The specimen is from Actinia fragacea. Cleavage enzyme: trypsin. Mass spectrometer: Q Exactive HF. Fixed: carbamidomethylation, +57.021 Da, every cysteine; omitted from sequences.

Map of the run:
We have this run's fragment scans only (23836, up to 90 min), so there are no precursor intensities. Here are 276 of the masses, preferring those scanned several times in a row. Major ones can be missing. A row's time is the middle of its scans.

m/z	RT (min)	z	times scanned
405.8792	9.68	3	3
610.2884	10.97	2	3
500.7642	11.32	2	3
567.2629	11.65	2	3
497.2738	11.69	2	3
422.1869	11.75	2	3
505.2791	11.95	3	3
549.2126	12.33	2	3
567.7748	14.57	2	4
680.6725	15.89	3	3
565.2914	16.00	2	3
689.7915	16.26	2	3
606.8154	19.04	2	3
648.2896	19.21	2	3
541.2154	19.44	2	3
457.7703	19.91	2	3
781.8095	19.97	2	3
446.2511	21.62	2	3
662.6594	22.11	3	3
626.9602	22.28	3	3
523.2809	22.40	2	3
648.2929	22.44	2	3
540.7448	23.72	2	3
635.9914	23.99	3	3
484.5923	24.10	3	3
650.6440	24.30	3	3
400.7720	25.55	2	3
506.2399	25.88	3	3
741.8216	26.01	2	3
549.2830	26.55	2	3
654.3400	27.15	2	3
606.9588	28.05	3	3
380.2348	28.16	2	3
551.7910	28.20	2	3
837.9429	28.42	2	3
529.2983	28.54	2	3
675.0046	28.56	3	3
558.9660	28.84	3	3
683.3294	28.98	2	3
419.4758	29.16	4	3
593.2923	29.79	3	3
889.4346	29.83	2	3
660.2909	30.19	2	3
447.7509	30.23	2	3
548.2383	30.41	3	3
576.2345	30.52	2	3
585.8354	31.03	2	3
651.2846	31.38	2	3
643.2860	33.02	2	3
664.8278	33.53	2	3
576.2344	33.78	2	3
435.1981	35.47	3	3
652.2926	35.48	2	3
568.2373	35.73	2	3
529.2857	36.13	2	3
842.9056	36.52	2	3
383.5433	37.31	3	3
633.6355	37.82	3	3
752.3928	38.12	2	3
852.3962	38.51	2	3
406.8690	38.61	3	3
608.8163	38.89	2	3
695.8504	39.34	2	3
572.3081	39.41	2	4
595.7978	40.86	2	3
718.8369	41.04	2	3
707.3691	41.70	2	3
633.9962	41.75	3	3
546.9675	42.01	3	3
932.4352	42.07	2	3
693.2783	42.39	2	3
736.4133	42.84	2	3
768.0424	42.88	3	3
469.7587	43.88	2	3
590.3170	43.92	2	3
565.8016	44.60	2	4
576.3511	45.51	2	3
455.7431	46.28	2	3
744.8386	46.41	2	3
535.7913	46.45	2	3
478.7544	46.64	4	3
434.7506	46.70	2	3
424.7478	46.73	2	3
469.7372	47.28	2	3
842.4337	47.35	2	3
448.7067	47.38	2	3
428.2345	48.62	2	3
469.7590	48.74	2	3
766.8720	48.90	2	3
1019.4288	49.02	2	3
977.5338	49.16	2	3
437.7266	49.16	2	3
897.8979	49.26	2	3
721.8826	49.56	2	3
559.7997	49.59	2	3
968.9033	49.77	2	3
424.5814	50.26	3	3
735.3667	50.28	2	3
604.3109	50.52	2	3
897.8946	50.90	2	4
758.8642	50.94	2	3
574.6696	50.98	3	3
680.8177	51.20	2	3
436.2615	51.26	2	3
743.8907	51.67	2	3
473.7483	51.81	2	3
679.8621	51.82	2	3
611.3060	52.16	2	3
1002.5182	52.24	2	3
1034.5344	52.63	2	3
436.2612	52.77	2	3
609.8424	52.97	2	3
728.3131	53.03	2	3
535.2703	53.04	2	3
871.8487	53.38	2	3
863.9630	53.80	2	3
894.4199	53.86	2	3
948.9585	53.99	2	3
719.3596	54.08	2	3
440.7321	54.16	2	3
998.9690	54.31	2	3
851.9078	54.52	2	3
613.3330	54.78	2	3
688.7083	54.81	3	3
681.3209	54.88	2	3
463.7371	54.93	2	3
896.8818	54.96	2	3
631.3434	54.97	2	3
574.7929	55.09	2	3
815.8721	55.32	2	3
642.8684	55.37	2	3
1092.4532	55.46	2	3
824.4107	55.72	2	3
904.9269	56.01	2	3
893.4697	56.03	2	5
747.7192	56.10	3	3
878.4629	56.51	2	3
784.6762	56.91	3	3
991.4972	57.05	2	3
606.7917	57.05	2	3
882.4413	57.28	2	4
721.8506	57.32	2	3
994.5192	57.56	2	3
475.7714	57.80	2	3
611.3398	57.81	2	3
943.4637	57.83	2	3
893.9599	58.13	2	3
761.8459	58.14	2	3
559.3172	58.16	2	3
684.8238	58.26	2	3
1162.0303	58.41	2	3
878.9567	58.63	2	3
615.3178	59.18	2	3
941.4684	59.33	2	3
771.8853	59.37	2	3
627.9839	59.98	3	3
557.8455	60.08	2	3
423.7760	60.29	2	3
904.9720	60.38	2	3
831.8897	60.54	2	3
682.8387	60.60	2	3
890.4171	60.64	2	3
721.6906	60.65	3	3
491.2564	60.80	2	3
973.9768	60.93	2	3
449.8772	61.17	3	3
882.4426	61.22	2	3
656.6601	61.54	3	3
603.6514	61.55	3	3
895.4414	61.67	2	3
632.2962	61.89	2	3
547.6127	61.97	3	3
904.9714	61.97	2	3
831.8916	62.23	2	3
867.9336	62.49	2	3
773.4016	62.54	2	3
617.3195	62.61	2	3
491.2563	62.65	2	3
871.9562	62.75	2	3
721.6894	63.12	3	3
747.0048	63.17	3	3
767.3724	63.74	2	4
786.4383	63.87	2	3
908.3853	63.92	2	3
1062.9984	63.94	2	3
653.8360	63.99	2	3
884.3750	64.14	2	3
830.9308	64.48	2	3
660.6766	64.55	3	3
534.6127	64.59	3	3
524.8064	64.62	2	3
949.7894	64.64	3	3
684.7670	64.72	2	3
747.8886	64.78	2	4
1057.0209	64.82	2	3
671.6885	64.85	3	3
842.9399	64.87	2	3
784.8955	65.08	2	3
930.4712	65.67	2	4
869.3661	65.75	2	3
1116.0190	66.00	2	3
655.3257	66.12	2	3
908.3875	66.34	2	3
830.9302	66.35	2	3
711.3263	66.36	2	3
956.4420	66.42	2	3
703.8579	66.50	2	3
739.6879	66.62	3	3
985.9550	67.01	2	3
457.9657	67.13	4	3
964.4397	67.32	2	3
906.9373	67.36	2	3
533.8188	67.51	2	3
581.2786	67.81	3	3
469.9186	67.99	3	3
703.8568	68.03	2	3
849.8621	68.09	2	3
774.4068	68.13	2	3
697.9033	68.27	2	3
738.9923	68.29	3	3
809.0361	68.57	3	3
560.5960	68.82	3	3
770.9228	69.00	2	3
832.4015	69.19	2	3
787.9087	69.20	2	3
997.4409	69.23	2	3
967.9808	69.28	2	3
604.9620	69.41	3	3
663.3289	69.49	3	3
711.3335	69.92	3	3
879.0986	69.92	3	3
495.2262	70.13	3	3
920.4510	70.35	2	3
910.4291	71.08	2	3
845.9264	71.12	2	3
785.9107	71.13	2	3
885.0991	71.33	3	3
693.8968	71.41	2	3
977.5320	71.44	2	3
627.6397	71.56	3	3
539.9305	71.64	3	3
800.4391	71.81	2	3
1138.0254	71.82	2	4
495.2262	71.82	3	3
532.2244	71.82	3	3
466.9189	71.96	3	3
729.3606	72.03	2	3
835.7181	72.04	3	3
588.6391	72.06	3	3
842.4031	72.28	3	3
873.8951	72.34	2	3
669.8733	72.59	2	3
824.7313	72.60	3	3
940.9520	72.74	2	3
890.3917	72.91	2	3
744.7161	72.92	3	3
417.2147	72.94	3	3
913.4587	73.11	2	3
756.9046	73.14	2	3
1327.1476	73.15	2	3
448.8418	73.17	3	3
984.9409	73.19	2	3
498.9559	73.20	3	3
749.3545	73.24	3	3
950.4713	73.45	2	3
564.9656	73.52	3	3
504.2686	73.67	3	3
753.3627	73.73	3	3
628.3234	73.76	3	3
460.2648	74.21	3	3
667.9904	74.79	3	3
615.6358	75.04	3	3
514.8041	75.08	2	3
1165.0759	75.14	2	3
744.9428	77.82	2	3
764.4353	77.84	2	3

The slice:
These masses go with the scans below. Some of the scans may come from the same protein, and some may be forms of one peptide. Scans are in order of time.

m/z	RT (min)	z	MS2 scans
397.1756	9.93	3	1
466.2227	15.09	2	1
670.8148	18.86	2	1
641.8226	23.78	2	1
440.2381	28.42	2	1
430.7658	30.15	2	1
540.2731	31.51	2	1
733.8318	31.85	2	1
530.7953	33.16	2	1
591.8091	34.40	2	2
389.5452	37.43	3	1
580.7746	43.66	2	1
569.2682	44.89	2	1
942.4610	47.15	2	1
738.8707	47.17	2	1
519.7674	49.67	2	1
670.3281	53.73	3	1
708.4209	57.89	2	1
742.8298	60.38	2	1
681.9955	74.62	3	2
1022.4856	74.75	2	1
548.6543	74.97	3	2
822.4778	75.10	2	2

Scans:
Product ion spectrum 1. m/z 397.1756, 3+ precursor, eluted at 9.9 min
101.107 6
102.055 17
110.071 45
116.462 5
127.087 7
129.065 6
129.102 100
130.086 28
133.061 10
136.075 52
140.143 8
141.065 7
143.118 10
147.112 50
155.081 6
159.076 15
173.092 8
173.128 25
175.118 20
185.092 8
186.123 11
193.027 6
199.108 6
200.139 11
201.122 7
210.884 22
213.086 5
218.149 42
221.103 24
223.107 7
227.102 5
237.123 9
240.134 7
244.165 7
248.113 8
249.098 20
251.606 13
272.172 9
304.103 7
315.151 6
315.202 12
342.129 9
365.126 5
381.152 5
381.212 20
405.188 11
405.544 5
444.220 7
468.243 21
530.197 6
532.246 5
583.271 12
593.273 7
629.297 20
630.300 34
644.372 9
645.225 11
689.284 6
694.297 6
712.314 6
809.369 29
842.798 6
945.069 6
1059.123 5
Ions assigned: y1+ +K = 147.112; y2+ +A = 218.149; y3+ +Y = 381.212; y4+ +S = 468.243; y5+ +D = 583.271; y6+ +E = 712.314; y7+ +P = 809.369; y7++ = 405.188; b3+ +DQH = 381.152; y1-H2O+ = 129.102; y1-NH3+ = 130.086; y2-H2O+ = 200.139; y2-NH3+ = 201.122; y6-H2O+ = 694.297; int PED = 342.129; immonium K = 101.107; immonium E = 102.055; immonium H = 110.071; immonium Y = 136.075
Candidate: DQHPEDSYAK
Probability: 99%
Lower-ranked matches: none close
Protein: Calcium-transporting ATPase (LOC116299017, A0A6P8IDH5, Actinia tenebrosa)

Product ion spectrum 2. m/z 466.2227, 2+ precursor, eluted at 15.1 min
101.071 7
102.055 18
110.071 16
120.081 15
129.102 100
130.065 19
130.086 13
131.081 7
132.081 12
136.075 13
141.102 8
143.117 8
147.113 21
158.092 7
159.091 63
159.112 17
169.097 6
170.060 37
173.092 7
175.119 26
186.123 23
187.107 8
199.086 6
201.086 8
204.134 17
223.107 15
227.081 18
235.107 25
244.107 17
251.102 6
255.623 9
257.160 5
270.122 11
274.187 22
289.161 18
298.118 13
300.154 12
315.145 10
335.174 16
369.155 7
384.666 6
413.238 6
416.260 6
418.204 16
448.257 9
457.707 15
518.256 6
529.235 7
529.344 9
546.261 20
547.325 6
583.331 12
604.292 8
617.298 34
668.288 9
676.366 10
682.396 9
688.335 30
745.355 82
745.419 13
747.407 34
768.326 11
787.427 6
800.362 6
Ions assigned: y1+ +R = 175.119; y3+ +GG = 289.161; y4+ +E = 418.204; y5+ +Q = 546.261; y6+ +A = 617.298; y7+ +A = 688.335; y8+ +G = 745.355; b2+ +WG = 244.107; b3+ +A = 315.145; y1-NH3+ = 158.092; y5-NH3+ = 529.235; precursor-NH3++ = 457.707; immonium Q = 101.071; immonium E = 102.055; immonium W = 159.091
Candidate: WGAAQEGGR
Probability: 99%
Lower-ranked matches: none close
Protein: 3-ketoacyl-CoA thiolase, mitochondrial-like (LOC116307168, A0A6P8J7X2, Actinia tenebrosa)
Likely interfering peptide: GKAEVLMGK (2+), giving y1+ = 147.113; b2+ = 186.123; y2+ = 204.134; b3+ = 257.160; y3+ = 335.174; y4+ = 448.257; y5+ = 547.325; y6+ = 676.366; y7+ = 747.407

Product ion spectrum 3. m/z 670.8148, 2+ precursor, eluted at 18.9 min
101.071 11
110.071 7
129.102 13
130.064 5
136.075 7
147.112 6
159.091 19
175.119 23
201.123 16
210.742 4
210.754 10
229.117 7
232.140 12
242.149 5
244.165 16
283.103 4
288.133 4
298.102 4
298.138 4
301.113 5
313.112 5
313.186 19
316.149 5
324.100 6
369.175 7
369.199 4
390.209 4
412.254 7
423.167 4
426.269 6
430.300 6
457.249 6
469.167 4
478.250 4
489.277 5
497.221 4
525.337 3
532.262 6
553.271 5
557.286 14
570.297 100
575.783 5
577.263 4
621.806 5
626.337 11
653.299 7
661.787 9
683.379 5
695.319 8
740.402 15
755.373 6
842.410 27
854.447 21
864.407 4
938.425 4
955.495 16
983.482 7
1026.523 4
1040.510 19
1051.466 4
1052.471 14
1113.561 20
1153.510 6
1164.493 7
Ions assigned: y1+ +R = 175.119; y2+ +G = 232.140; y5+ +GPA = 457.249; y6+ +P[+15.9949] = 570.297; y7+ +L = 683.379; y8+ +G = 740.402; y9+ +N = 854.447; y10+ +E = 983.482; y11+ +G = 1040.510; b3+ +GDQ = 301.113; y6-NH3+ = 553.271; y12-H2O++ = 575.783; b3-H2O+ = 283.103; b5-H2O+ = 469.167; immonium Q = 101.071
Candidate: GDQGENGLP[+15.9949]GPAGR
Probability: 75%
Lower-ranked matches: none close
Protein: Collagen alpha-1(I) chain-like (LOC116295430, A0A6P8HUN6, Actinia tenebrosa), if the peptide is right

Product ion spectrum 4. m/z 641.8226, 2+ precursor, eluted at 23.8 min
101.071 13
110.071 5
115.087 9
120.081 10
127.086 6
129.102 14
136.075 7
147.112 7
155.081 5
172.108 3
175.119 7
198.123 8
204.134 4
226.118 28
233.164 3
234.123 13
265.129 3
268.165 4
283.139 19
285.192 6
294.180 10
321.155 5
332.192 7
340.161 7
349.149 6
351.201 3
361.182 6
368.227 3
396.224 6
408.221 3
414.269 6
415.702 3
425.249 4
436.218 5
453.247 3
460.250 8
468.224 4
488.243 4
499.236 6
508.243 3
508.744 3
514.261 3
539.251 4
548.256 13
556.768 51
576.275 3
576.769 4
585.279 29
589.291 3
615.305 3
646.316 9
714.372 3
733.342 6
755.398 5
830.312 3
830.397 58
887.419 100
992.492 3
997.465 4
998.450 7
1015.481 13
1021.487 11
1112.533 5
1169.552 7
Ions assigned: y1+ +R = 175.119; y3+ +GE = 361.182; y4+ +V = 460.250; y5+ +E = 589.291; y6+ +G = 646.316; y7+ +S = 733.342; y8+ +P = 830.397; y8++ = 415.702; y9+ +G = 887.419; y10+ +Q = 1015.481; y10++ = 508.243; y11+ +P = 1112.533; y11++ = 556.768; y12+ +G = 1169.552; y12++ = 585.279; b3+ +IGP = 268.165; b4+ +Q = 396.224; b5+ +G = 453.247; y10-H2O+ = 997.465; y10-NH3+ = 998.450; y10-H2O++ = 499.236; y11-NH3++ = 548.256; y12-H2O++ = 576.275; y12-NH3++ = 576.769; b5-NH3+ = 436.218; a4+ = 368.227; a5+ = 425.249; int GP-CO = 127.086; int GP = 155.081; int PQ-CO = 198.123; int PQ = 226.118; int GPQ = 283.139; int GPQG = 340.161; immonium Q = 101.071; y10++ 13C = 508.744
Candidate: IGPQGPSGEVGER
Probability: 99%
Lower-ranked matches: none close
Protein: Collagen alpha-1(I) chain-like (LOC116295430, A0A6P8HUN6, Actinia tenebrosa)

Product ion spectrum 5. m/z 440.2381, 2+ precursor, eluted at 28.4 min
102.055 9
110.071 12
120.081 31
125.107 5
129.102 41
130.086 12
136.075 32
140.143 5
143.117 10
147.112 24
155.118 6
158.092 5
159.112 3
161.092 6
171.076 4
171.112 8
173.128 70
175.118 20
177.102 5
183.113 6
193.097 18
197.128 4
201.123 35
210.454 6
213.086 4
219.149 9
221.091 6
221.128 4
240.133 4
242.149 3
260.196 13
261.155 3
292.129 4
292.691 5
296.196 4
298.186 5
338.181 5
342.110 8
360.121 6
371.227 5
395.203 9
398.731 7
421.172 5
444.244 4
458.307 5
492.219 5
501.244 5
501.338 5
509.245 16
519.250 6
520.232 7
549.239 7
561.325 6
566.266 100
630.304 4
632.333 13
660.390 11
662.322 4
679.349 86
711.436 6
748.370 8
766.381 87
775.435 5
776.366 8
Ions assigned: y1+ +R = 175.118; y2+ +Y = 338.181; y3+ +G = 395.203; y4+ +N = 509.245; y5+ +G = 566.266; y6+ +L = 679.349; y7+ +S = 766.381; b2+ +LS = 201.123; b4+ +LG = 371.227; y1-NH3+ = 158.092; y4-NH3+ = 492.219; y5-NH3+ = 549.239; y6-NH3+ = 662.322; y7-H2O+ = 748.370; b2-H2O+ = 183.113; b3-H2O+ = 296.196; a2+ = 173.128; int LG-CO = 143.117; int LG = 171.112; int GY-CO = 193.097; int GY = 221.091; immonium Y = 136.075
Candidate: LSLGNGYR
Probability: 99%
Lower-ranked matches: none close
Protein: Histidine triad nucleotide-binding protein 1-like (LOC116301312, A0A6P8IH83, Actinia tenebrosa)

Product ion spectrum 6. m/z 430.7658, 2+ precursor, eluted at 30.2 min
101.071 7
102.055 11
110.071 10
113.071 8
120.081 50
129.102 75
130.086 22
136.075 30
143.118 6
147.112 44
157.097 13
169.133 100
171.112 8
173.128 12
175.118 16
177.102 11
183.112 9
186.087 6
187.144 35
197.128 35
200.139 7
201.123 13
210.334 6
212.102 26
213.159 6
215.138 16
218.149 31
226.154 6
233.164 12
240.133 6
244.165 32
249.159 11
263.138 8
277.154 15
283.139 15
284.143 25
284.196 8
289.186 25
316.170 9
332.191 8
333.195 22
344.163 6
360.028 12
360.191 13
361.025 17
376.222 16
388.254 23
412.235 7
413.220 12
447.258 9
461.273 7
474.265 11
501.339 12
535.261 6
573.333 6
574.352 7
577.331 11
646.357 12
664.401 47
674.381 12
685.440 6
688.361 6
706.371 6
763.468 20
Ions assigned: y1+ +K = 147.112; y2+ +A = 218.149; y3+ +A = 289.186; y4+ +V = 388.254; y5+ +I = 501.339; y6+ +Y = 664.401; y7+ +V = 763.468; b2+ +PV = 197.128; b3+ +Y = 360.191; y1-H2O+ = 129.102; y1-NH3+ = 130.086; y2-H2O+ = 200.139; y2-NH3+ = 201.123; a2+ = 169.133; int IVA = 284.196; int VYI = 376.222; int YIVA = 447.258; immonium Y = 136.075
Candidate: PVYIVAAK
Probability: 99%
Lower-ranked matches: none close
Protein: 3-ketoacyl-CoA thiolase, mitochondrial-like (LOC116307168, A0A6P8J7X2, Actinia tenebrosa)

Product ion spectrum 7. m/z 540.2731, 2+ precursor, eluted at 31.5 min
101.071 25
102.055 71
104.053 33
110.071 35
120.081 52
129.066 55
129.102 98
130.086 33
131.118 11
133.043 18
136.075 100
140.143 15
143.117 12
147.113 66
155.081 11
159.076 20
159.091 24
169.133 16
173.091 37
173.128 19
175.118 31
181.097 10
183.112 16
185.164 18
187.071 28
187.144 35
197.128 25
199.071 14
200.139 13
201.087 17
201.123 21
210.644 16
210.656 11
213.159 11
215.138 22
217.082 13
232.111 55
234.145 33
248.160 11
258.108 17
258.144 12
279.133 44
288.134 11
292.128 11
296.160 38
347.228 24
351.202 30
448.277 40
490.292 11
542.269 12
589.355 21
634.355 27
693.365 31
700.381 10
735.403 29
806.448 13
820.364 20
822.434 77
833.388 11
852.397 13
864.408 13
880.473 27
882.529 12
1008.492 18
Ions assigned: y1+ +K = 147.113; y2+ +S = 234.145; y3+ +L = 347.228; y4+ +T = 448.277; y5+ +W = 634.355; y6+ +T = 735.403; y7+ +S = 822.434; y9+ +GE = 1008.492; b2+ +AG = 129.066; b3+ +E = 258.108; y1-H2O+ = 129.102; y1-NH3+ = 130.086; a2+ = 101.071; immonium E = 102.055; immonium W = 159.091
Candidate: AGESTWTLSK
Probability: 99%
Lower-ranked matches: none close
Protein: NudC domain-containing protein 1 (LOC116296445, A0A6P8I5Q9, Actinia tenebrosa)

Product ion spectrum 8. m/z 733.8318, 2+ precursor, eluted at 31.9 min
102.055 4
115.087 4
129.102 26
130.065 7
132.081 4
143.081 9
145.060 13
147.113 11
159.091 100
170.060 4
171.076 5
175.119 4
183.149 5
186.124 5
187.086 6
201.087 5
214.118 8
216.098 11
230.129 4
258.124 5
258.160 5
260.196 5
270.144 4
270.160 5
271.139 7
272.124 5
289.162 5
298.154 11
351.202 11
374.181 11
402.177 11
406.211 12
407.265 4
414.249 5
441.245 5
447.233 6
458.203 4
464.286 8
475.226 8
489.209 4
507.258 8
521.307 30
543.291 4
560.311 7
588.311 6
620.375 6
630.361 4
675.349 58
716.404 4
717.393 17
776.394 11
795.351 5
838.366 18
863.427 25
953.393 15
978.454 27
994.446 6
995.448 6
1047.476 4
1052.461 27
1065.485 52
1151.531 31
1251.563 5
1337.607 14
Ions assigned: -
Candidate: no peptide assigned

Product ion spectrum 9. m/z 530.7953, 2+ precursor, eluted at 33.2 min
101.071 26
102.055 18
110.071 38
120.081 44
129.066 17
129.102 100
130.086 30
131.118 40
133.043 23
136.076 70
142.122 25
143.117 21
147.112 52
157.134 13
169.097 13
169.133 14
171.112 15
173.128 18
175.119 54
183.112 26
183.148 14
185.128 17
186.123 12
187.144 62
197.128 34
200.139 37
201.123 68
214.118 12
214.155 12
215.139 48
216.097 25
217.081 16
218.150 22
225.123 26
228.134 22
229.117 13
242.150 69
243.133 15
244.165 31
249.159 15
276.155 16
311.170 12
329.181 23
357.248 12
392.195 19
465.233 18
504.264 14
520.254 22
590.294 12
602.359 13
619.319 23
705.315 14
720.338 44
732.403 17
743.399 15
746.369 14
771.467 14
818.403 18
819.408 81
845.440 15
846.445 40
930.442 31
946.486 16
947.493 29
Ions assigned: y1+ +K = 147.112; y3+ +NM = 392.195; y4+ +Q = 520.254; y5+ +V = 619.319; y6+ +L = 732.403; y7+ +N = 846.445; y8+ +T = 947.493; b2+ +IT = 215.139; b3+ +N = 329.181; y1-H2O+ = 129.102; y1-NH3+ = 130.086; b2-H2O+ = 197.128; b3-H2O+ = 311.170; a2+ = 187.144; immonium Q = 101.071
Candidate: ITNLVQNMK
Probability: 99%
Lower-ranked matches: none close
Protein: Glypican-6-like (LOC116286808, A0A6P8H9T8, Actinia tenebrosa)

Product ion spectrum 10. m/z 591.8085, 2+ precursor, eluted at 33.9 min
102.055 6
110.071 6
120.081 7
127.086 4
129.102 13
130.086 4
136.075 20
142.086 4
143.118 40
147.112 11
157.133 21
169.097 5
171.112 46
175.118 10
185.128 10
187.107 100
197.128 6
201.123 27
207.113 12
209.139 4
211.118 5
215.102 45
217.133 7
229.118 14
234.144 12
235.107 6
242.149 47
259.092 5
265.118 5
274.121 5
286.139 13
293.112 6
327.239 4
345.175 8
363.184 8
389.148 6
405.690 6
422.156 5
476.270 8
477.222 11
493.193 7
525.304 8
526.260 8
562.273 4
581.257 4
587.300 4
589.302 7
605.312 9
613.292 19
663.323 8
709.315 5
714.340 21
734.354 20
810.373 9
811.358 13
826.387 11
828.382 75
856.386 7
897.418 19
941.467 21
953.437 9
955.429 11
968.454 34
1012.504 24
Ions assigned: y1+ +R = 175.118; y4+ +YTS = 526.260; y5+ +S = 613.292; y6+ +T = 714.340; y7+ +N = 828.382; y8+ +I = 941.467; y9+ +A = 1012.504; b2+ +GI = 171.112; b3+ +A = 242.149; y7-H2O+ = 810.373; y7-NH3+ = 811.358; y7-H2O++ = 405.690; a2+ = 143.118; immonium Y = 136.075
Candidate: GIAINTSYTSR
Probability: 99%
Lower-ranked matches: none close
Protein: Calcium-transporting ATPase (LOC116299017, A0A6P8IDH5, Actinia tenebrosa)

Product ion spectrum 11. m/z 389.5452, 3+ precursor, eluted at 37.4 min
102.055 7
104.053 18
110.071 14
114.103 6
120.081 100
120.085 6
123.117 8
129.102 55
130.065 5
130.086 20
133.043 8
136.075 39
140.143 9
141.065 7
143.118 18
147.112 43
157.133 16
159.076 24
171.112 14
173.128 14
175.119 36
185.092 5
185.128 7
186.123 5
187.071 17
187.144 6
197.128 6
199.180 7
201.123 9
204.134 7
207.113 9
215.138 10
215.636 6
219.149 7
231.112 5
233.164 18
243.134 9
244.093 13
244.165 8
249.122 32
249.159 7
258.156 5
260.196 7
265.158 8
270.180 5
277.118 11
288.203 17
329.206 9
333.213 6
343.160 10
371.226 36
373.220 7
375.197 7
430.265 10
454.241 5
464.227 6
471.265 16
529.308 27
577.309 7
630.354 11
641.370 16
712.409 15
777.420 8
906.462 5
Ions assigned: y1+ +K = 147.112; y4+ +PER = 529.308; y4++ = 265.158; y5+ +T = 630.354; y6+ +F = 777.420; y7+ +E = 906.462; y1-H2O+ = 129.102; y1-NH3+ = 130.086; a2+ = 233.164; immonium E = 102.055; immonium F = 120.081
Candidate: LFEFTPERK
Probability: 90%
Lower-ranked matches: none close
Protein: Calcium-transporting ATPase (LOC116299017, A0A6P8IDH5, Actinia tenebrosa)

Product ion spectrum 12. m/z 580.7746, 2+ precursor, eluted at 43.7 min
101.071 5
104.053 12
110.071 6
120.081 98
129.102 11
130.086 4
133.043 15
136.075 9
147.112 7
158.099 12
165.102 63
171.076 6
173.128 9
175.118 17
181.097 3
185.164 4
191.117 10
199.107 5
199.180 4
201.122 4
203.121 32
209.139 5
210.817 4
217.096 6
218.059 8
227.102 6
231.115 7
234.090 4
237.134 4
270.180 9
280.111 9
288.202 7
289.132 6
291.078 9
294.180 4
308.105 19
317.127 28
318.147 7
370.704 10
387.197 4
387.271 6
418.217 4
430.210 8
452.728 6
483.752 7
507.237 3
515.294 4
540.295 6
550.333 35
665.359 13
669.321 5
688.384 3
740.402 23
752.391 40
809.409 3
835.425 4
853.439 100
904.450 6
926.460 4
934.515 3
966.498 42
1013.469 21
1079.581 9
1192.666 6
Ions assigned: y1+ +R = 175.118; y2+ +L = 288.202; y3+ +V = 387.271; y4+ +Y = 550.333; y5+ +D = 665.359; y6+ +S = 752.391; y7+ +T = 853.439; y8+ +C = 1013.469; y8++ = 507.237; b2+ +FC = 308.105; y7-H2O+ = 835.425; y7-H2O++ = 418.217; a2+ = 280.111; immonium F = 120.081; immonium C(cam) = 133.043; immonium Y = 136.075
Candidate: FCTSDYVLR
Probability: 99%
Lower-ranked matches: none close
Protein: Metalloproteinase inhibitor 4-like (LOC116297573, A0A6P8I9A0, Actinia tenebrosa)

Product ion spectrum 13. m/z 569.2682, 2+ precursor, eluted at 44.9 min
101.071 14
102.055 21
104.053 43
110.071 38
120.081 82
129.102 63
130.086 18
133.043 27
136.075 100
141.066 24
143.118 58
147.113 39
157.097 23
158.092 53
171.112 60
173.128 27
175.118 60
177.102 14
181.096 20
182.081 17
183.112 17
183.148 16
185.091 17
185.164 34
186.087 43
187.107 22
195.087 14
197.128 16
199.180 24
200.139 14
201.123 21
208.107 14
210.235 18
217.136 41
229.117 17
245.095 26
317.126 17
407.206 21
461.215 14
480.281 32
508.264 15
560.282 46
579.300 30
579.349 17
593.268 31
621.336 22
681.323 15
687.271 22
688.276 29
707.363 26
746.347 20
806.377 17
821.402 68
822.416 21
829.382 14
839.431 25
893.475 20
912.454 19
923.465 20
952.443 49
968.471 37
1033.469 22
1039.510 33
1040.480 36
Ions assigned: y1+ +R = 175.118; y3+ +FW = 508.264; y4+ +A = 579.300; y5+ +Q = 707.363; y6+ +N = 821.402; y7+ +M = 952.443; b2+ +NA = 186.087; b3+ +M = 317.126; a2+ = 158.092; int NQAF = 461.215; immonium Q = 101.071; immonium M = 104.053; immonium F = 120.081
Candidate: NAMNQAFWR
Probability: 99%
Lower-ranked matches: none close
Protein: Delta(3,5)-Delta(2,4)-dienoyl-CoA isomerase, mitochondrial (LOC116297115, A0A6P8I096, Actinia tenebrosa)

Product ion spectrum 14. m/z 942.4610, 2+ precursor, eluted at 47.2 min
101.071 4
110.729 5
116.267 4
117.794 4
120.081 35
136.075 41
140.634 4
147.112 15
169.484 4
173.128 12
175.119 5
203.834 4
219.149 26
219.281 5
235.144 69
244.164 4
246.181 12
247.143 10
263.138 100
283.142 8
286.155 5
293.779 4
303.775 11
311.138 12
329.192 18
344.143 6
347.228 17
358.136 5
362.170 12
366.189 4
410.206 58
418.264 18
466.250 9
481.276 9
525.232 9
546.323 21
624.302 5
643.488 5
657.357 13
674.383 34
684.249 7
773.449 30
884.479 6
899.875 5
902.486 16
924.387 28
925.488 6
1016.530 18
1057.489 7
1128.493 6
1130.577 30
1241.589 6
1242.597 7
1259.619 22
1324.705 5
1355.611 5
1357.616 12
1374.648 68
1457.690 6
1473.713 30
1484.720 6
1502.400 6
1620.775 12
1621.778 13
Ions assigned: y1+ +K = 147.112; y2+ +V = 246.181; y3+ +T = 347.228; y4+ +A = 418.264; y5+ +Q = 546.323; y6+ +Q = 674.383; y7+ +V = 773.449; y8+ +E = 902.486; y9+ +N = 1016.530; y10+ +N = 1130.577; y11+ +E = 1259.619; y12+ +D = 1374.648; y13+ +V = 1473.713; y14+ +F = 1620.775; b2+ +VY = 263.138; b3+ +F = 410.206; b5+ +VD = 624.302; y6-NH3+ = 657.357; y8-H2O+ = 884.479; y11-NH3+ = 1242.597; y12-NH3+ = 1357.616; a2+ = 235.144; int FV-CO = 219.149; int FV = 247.143; int YF-CO = 283.142; int YF = 311.138; int VDE = 344.143; int ENN = 358.136; int FVD = 362.170; int YFVD = 525.232; immonium Q = 101.071; immonium F = 120.081; immonium Y = 136.075; y14+ 13C = 1621.778
Candidate: VYFVDENNEVQQATVK at M+1
Probability: 99%
Lower-ranked matches: none close
Protein: NudC domain-containing protein 1 (LOC116296445, A0A6P8I5Q9, Actinia tenebrosa)

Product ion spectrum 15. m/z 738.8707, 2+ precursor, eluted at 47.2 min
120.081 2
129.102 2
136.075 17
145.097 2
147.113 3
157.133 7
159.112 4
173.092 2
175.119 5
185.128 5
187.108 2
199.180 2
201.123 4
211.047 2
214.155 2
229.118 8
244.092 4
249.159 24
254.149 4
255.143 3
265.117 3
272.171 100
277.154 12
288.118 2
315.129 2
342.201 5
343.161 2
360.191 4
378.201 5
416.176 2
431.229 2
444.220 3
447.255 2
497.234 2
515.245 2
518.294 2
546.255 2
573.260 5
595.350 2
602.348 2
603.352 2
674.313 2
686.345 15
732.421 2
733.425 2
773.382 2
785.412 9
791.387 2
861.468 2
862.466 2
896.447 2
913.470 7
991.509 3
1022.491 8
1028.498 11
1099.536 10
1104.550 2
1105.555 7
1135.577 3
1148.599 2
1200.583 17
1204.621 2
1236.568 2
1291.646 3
Ions assigned: -
Candidate: unidentified

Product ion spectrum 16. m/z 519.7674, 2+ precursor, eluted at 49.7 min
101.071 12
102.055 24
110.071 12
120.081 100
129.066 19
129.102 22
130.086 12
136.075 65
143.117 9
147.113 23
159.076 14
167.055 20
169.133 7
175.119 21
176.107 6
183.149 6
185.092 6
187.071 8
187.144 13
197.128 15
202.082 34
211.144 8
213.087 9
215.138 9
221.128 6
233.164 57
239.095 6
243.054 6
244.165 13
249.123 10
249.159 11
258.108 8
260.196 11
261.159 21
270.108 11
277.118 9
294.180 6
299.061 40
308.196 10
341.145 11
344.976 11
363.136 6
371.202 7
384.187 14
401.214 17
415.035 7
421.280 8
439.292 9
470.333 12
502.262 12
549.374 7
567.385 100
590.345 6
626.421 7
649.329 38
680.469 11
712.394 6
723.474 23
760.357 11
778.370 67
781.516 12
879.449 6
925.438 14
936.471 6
Against scan 11, the neutral mass is about 128.09 Da lighter. Moved by the same mass: that scan's y4+ to 401.214 (y3+ here), y5+ to 502.262 (y4+ here), y6+ to 649.329 (y5+ here), y7+ to 778.370 (y6+ here).
Ions assigned: y1+ +R = 175.119; y3+ +PE = 401.214; y4+ +T = 502.262; y5+ +F = 649.329; y6+ +E = 778.370; y7+ +F = 925.438; b2+ +LF = 261.159; y3-NH3+ = 384.187; y6-H2O+ = 760.357; a2+ = 233.164; immonium E = 102.055; immonium F = 120.081
Candidate: LFEFTPER
Probability: 99%
Lower-ranked matches: none close
Protein: Calcium-transporting ATPase (LOC116299017, A0A6P8IDH5, Actinia tenebrosa)
Likely interfering peptide: AGETLPPLLK (2+), giving b2+ = 129.066; y1+ = 147.113; b3+ = 258.108; y2+ = 260.196; y4+ = 470.333; y5+ = 567.385; y6+ = 680.469; y7+ = 781.516

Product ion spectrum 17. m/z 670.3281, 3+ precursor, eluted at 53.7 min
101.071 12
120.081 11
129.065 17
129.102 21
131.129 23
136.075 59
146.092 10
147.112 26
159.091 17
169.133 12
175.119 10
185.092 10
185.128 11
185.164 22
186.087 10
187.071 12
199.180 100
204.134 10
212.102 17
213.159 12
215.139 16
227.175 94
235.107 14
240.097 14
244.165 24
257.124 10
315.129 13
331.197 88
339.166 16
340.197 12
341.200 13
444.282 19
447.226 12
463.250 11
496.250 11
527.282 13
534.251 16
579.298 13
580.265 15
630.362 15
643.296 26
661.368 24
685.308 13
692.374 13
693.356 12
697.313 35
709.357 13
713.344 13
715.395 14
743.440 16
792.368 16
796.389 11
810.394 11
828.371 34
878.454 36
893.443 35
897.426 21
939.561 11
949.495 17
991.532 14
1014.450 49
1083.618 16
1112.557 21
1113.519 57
Ions assigned: y1+ +K = 147.112; y2+ +G = 204.134; y5+ +TND = 534.251; y6+ +Y = 697.313; y7+ +I = 810.394; y8+ +S = 897.426; y12++ = 685.308; b2+ +GA = 129.065; b3+ +G = 186.087; b4+ +E = 315.129; b6+ +VI = 527.282; y1-H2O+ = 129.102; a2+ = 101.071; immonium Y = 136.075
Candidate: GAGEVILPNCTSIYTNDGK
Probability: 99%
Lower-ranked matches: none close
Protein: Calcium-transporting ATPase (LOC116299017, A0A6P8IDH5, Actinia tenebrosa)
Likely interfering peptide: QQSGPVIWIPSK (2+), giving b2+ = 257.124; y3+ = 331.197; y4+ = 444.282; y5+ = 630.362; y6+ = 743.440; y8+ = 939.561; y10+ = 1083.618

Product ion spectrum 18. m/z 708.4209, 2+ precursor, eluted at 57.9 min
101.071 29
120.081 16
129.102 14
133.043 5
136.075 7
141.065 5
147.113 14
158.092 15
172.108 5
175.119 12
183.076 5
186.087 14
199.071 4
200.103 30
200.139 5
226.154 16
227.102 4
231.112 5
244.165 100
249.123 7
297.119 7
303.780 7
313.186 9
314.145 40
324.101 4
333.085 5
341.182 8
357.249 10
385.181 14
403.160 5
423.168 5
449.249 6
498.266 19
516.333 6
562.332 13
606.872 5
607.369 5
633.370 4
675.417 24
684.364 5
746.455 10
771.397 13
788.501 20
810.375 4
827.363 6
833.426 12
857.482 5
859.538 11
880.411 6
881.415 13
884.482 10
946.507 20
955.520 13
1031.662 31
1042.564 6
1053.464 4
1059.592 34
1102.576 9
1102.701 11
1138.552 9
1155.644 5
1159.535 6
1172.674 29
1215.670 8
Ions assigned: y1+ +K = 147.113; y2+ +P = 244.165; y3+ +I = 357.249; y9+ = 1031.662; y9++ = 516.333; y10+ +A = 1102.701; b2+ +NA = 186.087; b3+ +Q = 314.145; b4+ +A = 385.181; b8+ = 833.426; b9+ +L = 946.507; b10+ +I = 1059.592; b11+ +I = 1172.674; y1-H2O+ = 129.102; y2-H2O+ = 226.154; y11-H2O++ = 606.872; y11-NH3++ = 607.369; b3-NH3+ = 297.119; b10-NH3+ = 1042.564; b11-NH3+ = 1155.644; a2+ = 158.092; int AQ-CO = 172.108; int AQ = 200.103; int PTHL = 449.249; int PTHLL = 562.332; int PTHLLI = 675.417; immonium Q = 101.071
Candidate: NAQAPTHLLIIPK
Probability: 99%
Lower-ranked matches: none close
Protein: Histidine triad nucleotide-binding protein 1-like (LOC116301312, A0A6P8IH83, Actinia tenebrosa)

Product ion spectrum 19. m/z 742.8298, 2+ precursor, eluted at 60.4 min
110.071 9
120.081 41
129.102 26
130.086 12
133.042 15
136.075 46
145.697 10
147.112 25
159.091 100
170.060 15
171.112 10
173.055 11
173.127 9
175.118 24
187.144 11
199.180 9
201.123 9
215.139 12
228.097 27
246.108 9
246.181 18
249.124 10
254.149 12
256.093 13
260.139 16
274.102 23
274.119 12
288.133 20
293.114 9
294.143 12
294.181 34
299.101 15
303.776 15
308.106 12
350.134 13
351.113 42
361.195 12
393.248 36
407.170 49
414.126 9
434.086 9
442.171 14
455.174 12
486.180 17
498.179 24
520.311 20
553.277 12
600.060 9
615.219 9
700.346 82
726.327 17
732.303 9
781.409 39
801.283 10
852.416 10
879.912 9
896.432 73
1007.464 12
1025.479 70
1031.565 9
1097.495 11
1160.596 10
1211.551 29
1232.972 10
Ions assigned: y1+ +K = 147.112; y2+ +F = 294.181; y3+ +V = 393.248; y7+ = 781.409; y8+ +D = 896.432; y9+ +E = 1025.479; y10+ +W = 1211.551; b2+ +DG = 173.055; b3+ +T = 274.102; y1-H2O+ = 129.102; y1-NH3+ = 130.086; y9-H2O+ = 1007.464; b3-H2O+ = 256.093; b4-H2O+ = 442.171; a3+ = 246.108; int TW-CO = 260.139; int TW = 288.133; immonium F = 120.081; immonium W = 159.091
Candidate: DGTWEDSATEVFK
Probability: 99%
Lower-ranked matches: none close
Protein: Uncharacterized protein LOC116303040 (LOC116303040, A0A6P8INE8, Actinia tenebrosa)

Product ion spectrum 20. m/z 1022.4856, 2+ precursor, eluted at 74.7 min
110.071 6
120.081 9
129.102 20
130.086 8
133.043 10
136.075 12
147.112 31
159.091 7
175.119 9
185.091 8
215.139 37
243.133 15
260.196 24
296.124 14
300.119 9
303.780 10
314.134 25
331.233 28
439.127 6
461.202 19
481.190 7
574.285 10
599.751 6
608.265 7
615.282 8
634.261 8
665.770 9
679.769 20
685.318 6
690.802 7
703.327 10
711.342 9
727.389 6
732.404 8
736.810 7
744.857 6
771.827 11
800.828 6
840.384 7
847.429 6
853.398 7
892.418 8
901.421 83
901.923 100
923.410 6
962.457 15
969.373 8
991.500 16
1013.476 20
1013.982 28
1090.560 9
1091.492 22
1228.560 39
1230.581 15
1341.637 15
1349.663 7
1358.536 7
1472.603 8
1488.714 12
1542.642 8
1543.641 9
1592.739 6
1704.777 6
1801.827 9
Ions assigned: y1+ +K = 147.112; y2+ +I = 260.196; y3+ +A = 331.233; y6+ +QCI = 732.404; y7+ +D = 847.429; y8+ +D = 962.457; y9+ +E = 1091.492; y10+ +H = 1228.560; y11+ +L = 1341.637; y12+ +F = 1488.714; y12++ = 744.857; y14+ +SE = 1704.777; y15+ +P = 1801.827; y15++ = 901.421; b2+ +EI = 243.133; b6+ = 703.327; b13++ = 800.828; y1-H2O+ = 129.102; y1-NH3+ = 130.086; y15-H2O++ = 892.418; b6-H2O+ = 685.318; a2+ = 215.139; precursor-H2O++ = 1013.476; int PS = 185.091; int PSE-H2O = 296.124; int PSE = 314.134; int PSEF = 461.202; int PSEFL = 574.285; int PSEFLH = 711.342; immonium H = 110.071; immonium F = 120.081; immonium C(cam) = 133.043; y15++ 13C = 901.923; precursor-H2O++ 13C = 1013.982
Candidate: EIPSEFLHEDDQCIAIK
Probability: 99%
Lower-ranked matches: none close
Protein: Histidine triad nucleotide-binding protein 1-like (LOC116301312, A0A6P8IH83, Actinia tenebrosa)

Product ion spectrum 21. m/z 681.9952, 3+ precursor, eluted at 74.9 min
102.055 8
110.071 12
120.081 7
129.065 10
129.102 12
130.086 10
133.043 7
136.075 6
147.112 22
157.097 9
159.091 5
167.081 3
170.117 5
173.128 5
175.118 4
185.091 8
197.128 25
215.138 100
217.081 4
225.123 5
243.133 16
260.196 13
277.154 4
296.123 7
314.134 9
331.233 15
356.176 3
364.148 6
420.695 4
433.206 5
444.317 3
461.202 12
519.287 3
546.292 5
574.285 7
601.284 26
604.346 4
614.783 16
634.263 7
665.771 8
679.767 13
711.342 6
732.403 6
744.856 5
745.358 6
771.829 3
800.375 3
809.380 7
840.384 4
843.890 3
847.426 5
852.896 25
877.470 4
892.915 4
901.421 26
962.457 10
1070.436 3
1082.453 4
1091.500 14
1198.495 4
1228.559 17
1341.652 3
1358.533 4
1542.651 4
Same neutral mass as scan 20, in a different charge state and at about the same time. Shared peaks include scan 20's y6+, y7+, y8+, y9+, y10+, y11+, y12++ and y15++.
Ions assigned: y1+ +K = 147.112; y2+ +I = 260.196; y3+ +A = 331.233; y4+ +I = 444.317; y5+ +C = 604.346; y6+ +Q = 732.403; y7+ +D = 847.426; y8+ +D = 962.457; y9+ +E = 1091.500; y10+ +H = 1228.559; y10++ = 614.783; y11+ +L = 1341.652; y12++ +F = 744.856; y13++ +E = 809.380; y14++ +S = 852.896; y15++ +P = 901.421; y15+++ = 601.284; b2+ +EI = 243.133; y1-H2O+ = 129.102; y1-NH3+ = 130.086; y13-H2O++ = 800.375; y14-H2O++ = 843.890; y15-NH3++ = 892.915; b2-H2O+ = 225.123; a1+ = 102.055; a2+ = 215.138; int PS-CO = 157.097; int PS-H2O = 167.081; int PS = 185.091; int SE = 217.081; int PSE-H2O = 296.123; int PSE = 314.134; int SEF = 364.148; int PSEF = 461.202; int PSEFL = 574.285; int PSEFLH = 711.342; immonium H = 110.071; immonium F = 120.081; immonium C(cam) = 133.043; y12++ 13C = 745.358
Candidate: EIPSEFLHEDDQCIAIK
Probability: 99%
Lower-ranked matches: none close
Protein: Histidine triad nucleotide-binding protein 1-like (LOC116301312, A0A6P8IH83, Actinia tenebrosa)

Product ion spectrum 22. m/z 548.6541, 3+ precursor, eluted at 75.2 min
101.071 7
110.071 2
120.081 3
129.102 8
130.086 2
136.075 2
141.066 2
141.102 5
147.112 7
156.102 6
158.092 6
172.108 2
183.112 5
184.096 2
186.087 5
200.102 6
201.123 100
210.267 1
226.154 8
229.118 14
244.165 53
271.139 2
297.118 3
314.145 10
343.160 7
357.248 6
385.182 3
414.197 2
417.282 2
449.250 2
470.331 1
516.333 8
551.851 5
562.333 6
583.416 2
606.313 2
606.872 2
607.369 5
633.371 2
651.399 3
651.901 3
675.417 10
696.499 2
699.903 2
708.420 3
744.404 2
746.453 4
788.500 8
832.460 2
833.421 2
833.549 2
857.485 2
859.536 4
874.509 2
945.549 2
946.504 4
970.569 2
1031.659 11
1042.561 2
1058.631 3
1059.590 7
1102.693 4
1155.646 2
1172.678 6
Compared with scan 18, the neutral mass is about 228.11 Da heavier. Shared peaks include that scan's y1+, y2+, y3+, y9+, y9++ and y10+. Moved by the same mass: that scan's b2+ to 414.197 (b4+ here).
Ions assigned: y1+ +K = 147.112; y2+ +P = 244.165; y3+ +I = 357.248; y4+ +I = 470.331; y5+ +L = 583.416; y6+ +L = 696.499; y7++ +H = 417.282; y9+ +PT = 1031.659; y9++ = 516.333; y10+ +A = 1102.693; y10++ = 551.851; y12++ +AQ = 651.399; y13++ +N = 708.420; b2+ +DI = 229.118; b3+ +N = 343.160; b4+ +A = 414.197; y1-H2O+ = 129.102; y1-NH3+ = 130.086; y2-H2O+ = 226.154; y11-H2O++ = 606.872; y11-NH3++ = 607.369; y13-NH3++ = 699.903; a2+ = 201.123; int NA-CO = 158.092; int AQ-CO = 172.108; int NA = 186.087; int AQ = 200.102; int AQA = 271.139; int NAQ = 314.145; int NAQA = 385.182; int PTHL = 449.250; int PTHLL = 562.333; int PTHLLI = 675.417; immonium Q = 101.071; immonium H = 110.071; y12++ 13C = 651.901
Candidate: DINAQAPTHLLIIPK
Probability: 99%
Lower-ranked matches: none close
Protein: Histidine triad nucleotide-binding protein 1-like (LOC116301312, A0A6P8IH83, Actinia tenebrosa)

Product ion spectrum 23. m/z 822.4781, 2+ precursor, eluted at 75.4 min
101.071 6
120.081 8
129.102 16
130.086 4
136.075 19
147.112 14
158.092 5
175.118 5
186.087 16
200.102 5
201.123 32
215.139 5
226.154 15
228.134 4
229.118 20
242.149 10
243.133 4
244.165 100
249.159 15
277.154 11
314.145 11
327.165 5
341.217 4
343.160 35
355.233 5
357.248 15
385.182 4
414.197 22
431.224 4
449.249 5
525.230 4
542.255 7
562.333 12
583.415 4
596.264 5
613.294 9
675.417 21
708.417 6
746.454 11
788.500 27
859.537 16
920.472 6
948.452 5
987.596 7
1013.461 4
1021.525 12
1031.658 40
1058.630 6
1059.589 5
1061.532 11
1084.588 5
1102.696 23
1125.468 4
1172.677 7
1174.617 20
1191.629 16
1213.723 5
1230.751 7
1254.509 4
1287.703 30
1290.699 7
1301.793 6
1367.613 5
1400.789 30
The same neutral mass as scan 22, at another charge and at about the same time. The peaks in common include that scan's b4+, y1+, y2+, y3+, y5+, y9+, y10+ and y13++.
Ions assigned: y1+ +K = 147.112; y2+ +P = 244.165; y3+ +I = 357.248; y5+ +LI = 583.415; y9+ = 1031.658; y10+ +A = 1102.696; y11+ +Q = 1230.751; y12+ +A = 1301.793; y13++ +N = 708.417; b2+ +DI = 229.118; b3+ +N = 343.160; b4+ +A = 414.197; b5+ +Q = 542.255; b6+ +A = 613.294; b9+ +PTH = 948.452; b10+ +L = 1061.532; b11+ +L = 1174.617; b12+ +I = 1287.703; b13+ +I = 1400.789; y1-H2O+ = 129.102; y1-NH3+ = 130.086; y2-H2O+ = 226.154; y11-NH3+ = 1213.723; b5-NH3+ = 525.230; b6-NH3+ = 596.264; a2+ = 201.123; int NA-CO = 158.092; int NA = 186.087; int AQ = 200.102; int IN = 228.134; int NAQ = 314.145; int NAQA = 385.182; int PTHL = 449.249; int PTHLL = 562.333; int PTHLLI = 675.417; immonium Q = 101.071
Candidate: DINAQAPTHLLIIPK
Probability: 99%
Lower-ranked matches: none close
Protein: Histidine triad nucleotide-binding protein 1-like (LOC116301312, A0A6P8IH83, Actinia tenebrosa)

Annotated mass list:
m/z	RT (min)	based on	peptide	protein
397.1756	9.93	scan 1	DQHPEDSYAK	Calcium-transporting ATPase (A0A6P8IDH5)
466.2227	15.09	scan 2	WGAAQEGGR	3-ketoacyl-CoA thiolase, mitochondrial-like (A0A6P8J7X2)
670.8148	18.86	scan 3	GDQGENGLP[+15.9949]GPAGR (uncertain)	Collagen alpha-1(I) chain-like (A0A6P8HUN6), if the peptide is right
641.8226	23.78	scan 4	IGPQGPSGEVGER	Collagen alpha-1(I) chain-like (A0A6P8HUN6)
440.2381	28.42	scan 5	LSLGNGYR	Histidine triad nucleotide-binding protein 1-like (A0A6P8IH83)
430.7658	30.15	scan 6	PVYIVAAK	3-ketoacyl-CoA thiolase, mitochondrial-like (A0A6P8J7X2)
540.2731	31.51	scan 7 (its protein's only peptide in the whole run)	AGESTWTLSK	NudC domain-containing protein 1 (A0A6P8I5Q9) (rests on one peptide)
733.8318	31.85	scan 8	unknown	-
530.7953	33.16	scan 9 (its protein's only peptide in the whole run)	ITNLVQNMK	Glypican-6-like (A0A6P8H9T8) (rests on one peptide)
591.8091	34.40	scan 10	GIAINTSYTSR	Calcium-transporting ATPase (A0A6P8IDH5)
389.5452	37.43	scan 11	LFEFTPERK	Calcium-transporting ATPase (A0A6P8IDH5)
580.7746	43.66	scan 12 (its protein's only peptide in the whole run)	FCTSDYVLR	Metalloproteinase inhibitor 4-like (A0A6P8I9A0) (rests on one peptide)
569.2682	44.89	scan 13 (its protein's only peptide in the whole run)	NAMNQAFWR	Delta(3,5)-Delta(2,4)-dienoyl-CoA isomerase, mitochondrial (A0A6P8I096) (rests on one peptide)
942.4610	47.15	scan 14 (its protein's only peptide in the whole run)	VYFVDENNEVQQATVK at M+1	NudC domain-containing protein 1 (A0A6P8I5Q9) (rests on one peptide)
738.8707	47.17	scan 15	unknown	-
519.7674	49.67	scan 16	LFEFTPER	Calcium-transporting ATPase (A0A6P8IDH5)
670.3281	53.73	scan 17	GAGEVILPNCTSIYTNDGK	Calcium-transporting ATPase (A0A6P8IDH5)
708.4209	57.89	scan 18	NAQAPTHLLIIPK	Histidine triad nucleotide-binding protein 1-like (A0A6P8IH83)
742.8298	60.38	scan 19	DGTWEDSATEVFK	Uncharacterized protein LOC116303040 (A0A6P8INE8)
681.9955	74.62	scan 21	EIPSEFLHEDDQCIAIK	Histidine triad nucleotide-binding protein 1-like (A0A6P8IH83)
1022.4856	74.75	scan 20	EIPSEFLHEDDQCIAIK	Histidine triad nucleotide-binding protein 1-like (A0A6P8IH83)
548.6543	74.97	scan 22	DINAQAPTHLLIIPK	Histidine triad nucleotide-binding protein 1-like (A0A6P8IH83)
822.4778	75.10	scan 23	DINAQAPTHLLIIPK	Histidine triad nucleotide-binding protein 1-like (A0A6P8IH83)

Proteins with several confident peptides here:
- Scans 1, 10, 11, 16 and 17: 5 peptides of Calcium-transporting ATPase (LOC116299017, A0A6P8IDH5, Actinia tenebrosa). These scans cover residues 456-466, 504-522 and 541-559 of its 1083 residues.
- Scans 2 and 6: 2 peptides of 3-ketoacyl-CoA thiolase, mitochondrial-like (LOC116307168, A0A6P8J7X2, Actinia tenebrosa). These scans cover residues 6-13 and 190-198 of its 397 residues.
- Scans 5, 18, 20, 21, 22 and 23: 4 peptides of Histidine triad nucleotide-binding protein 1-like (LOC116301312, A0A6P8IH83, Actinia tenebrosa). These scans cover residues 15-46 and 77-84 of its 115 residues.
- Scans 7 and 14: 2 peptides of NudC domain-containing protein 1 (LOC116296445, A0A6P8I5Q9, Actinia tenebrosa). These scans cover residues 76-91 and 351-360 of its 593 residues.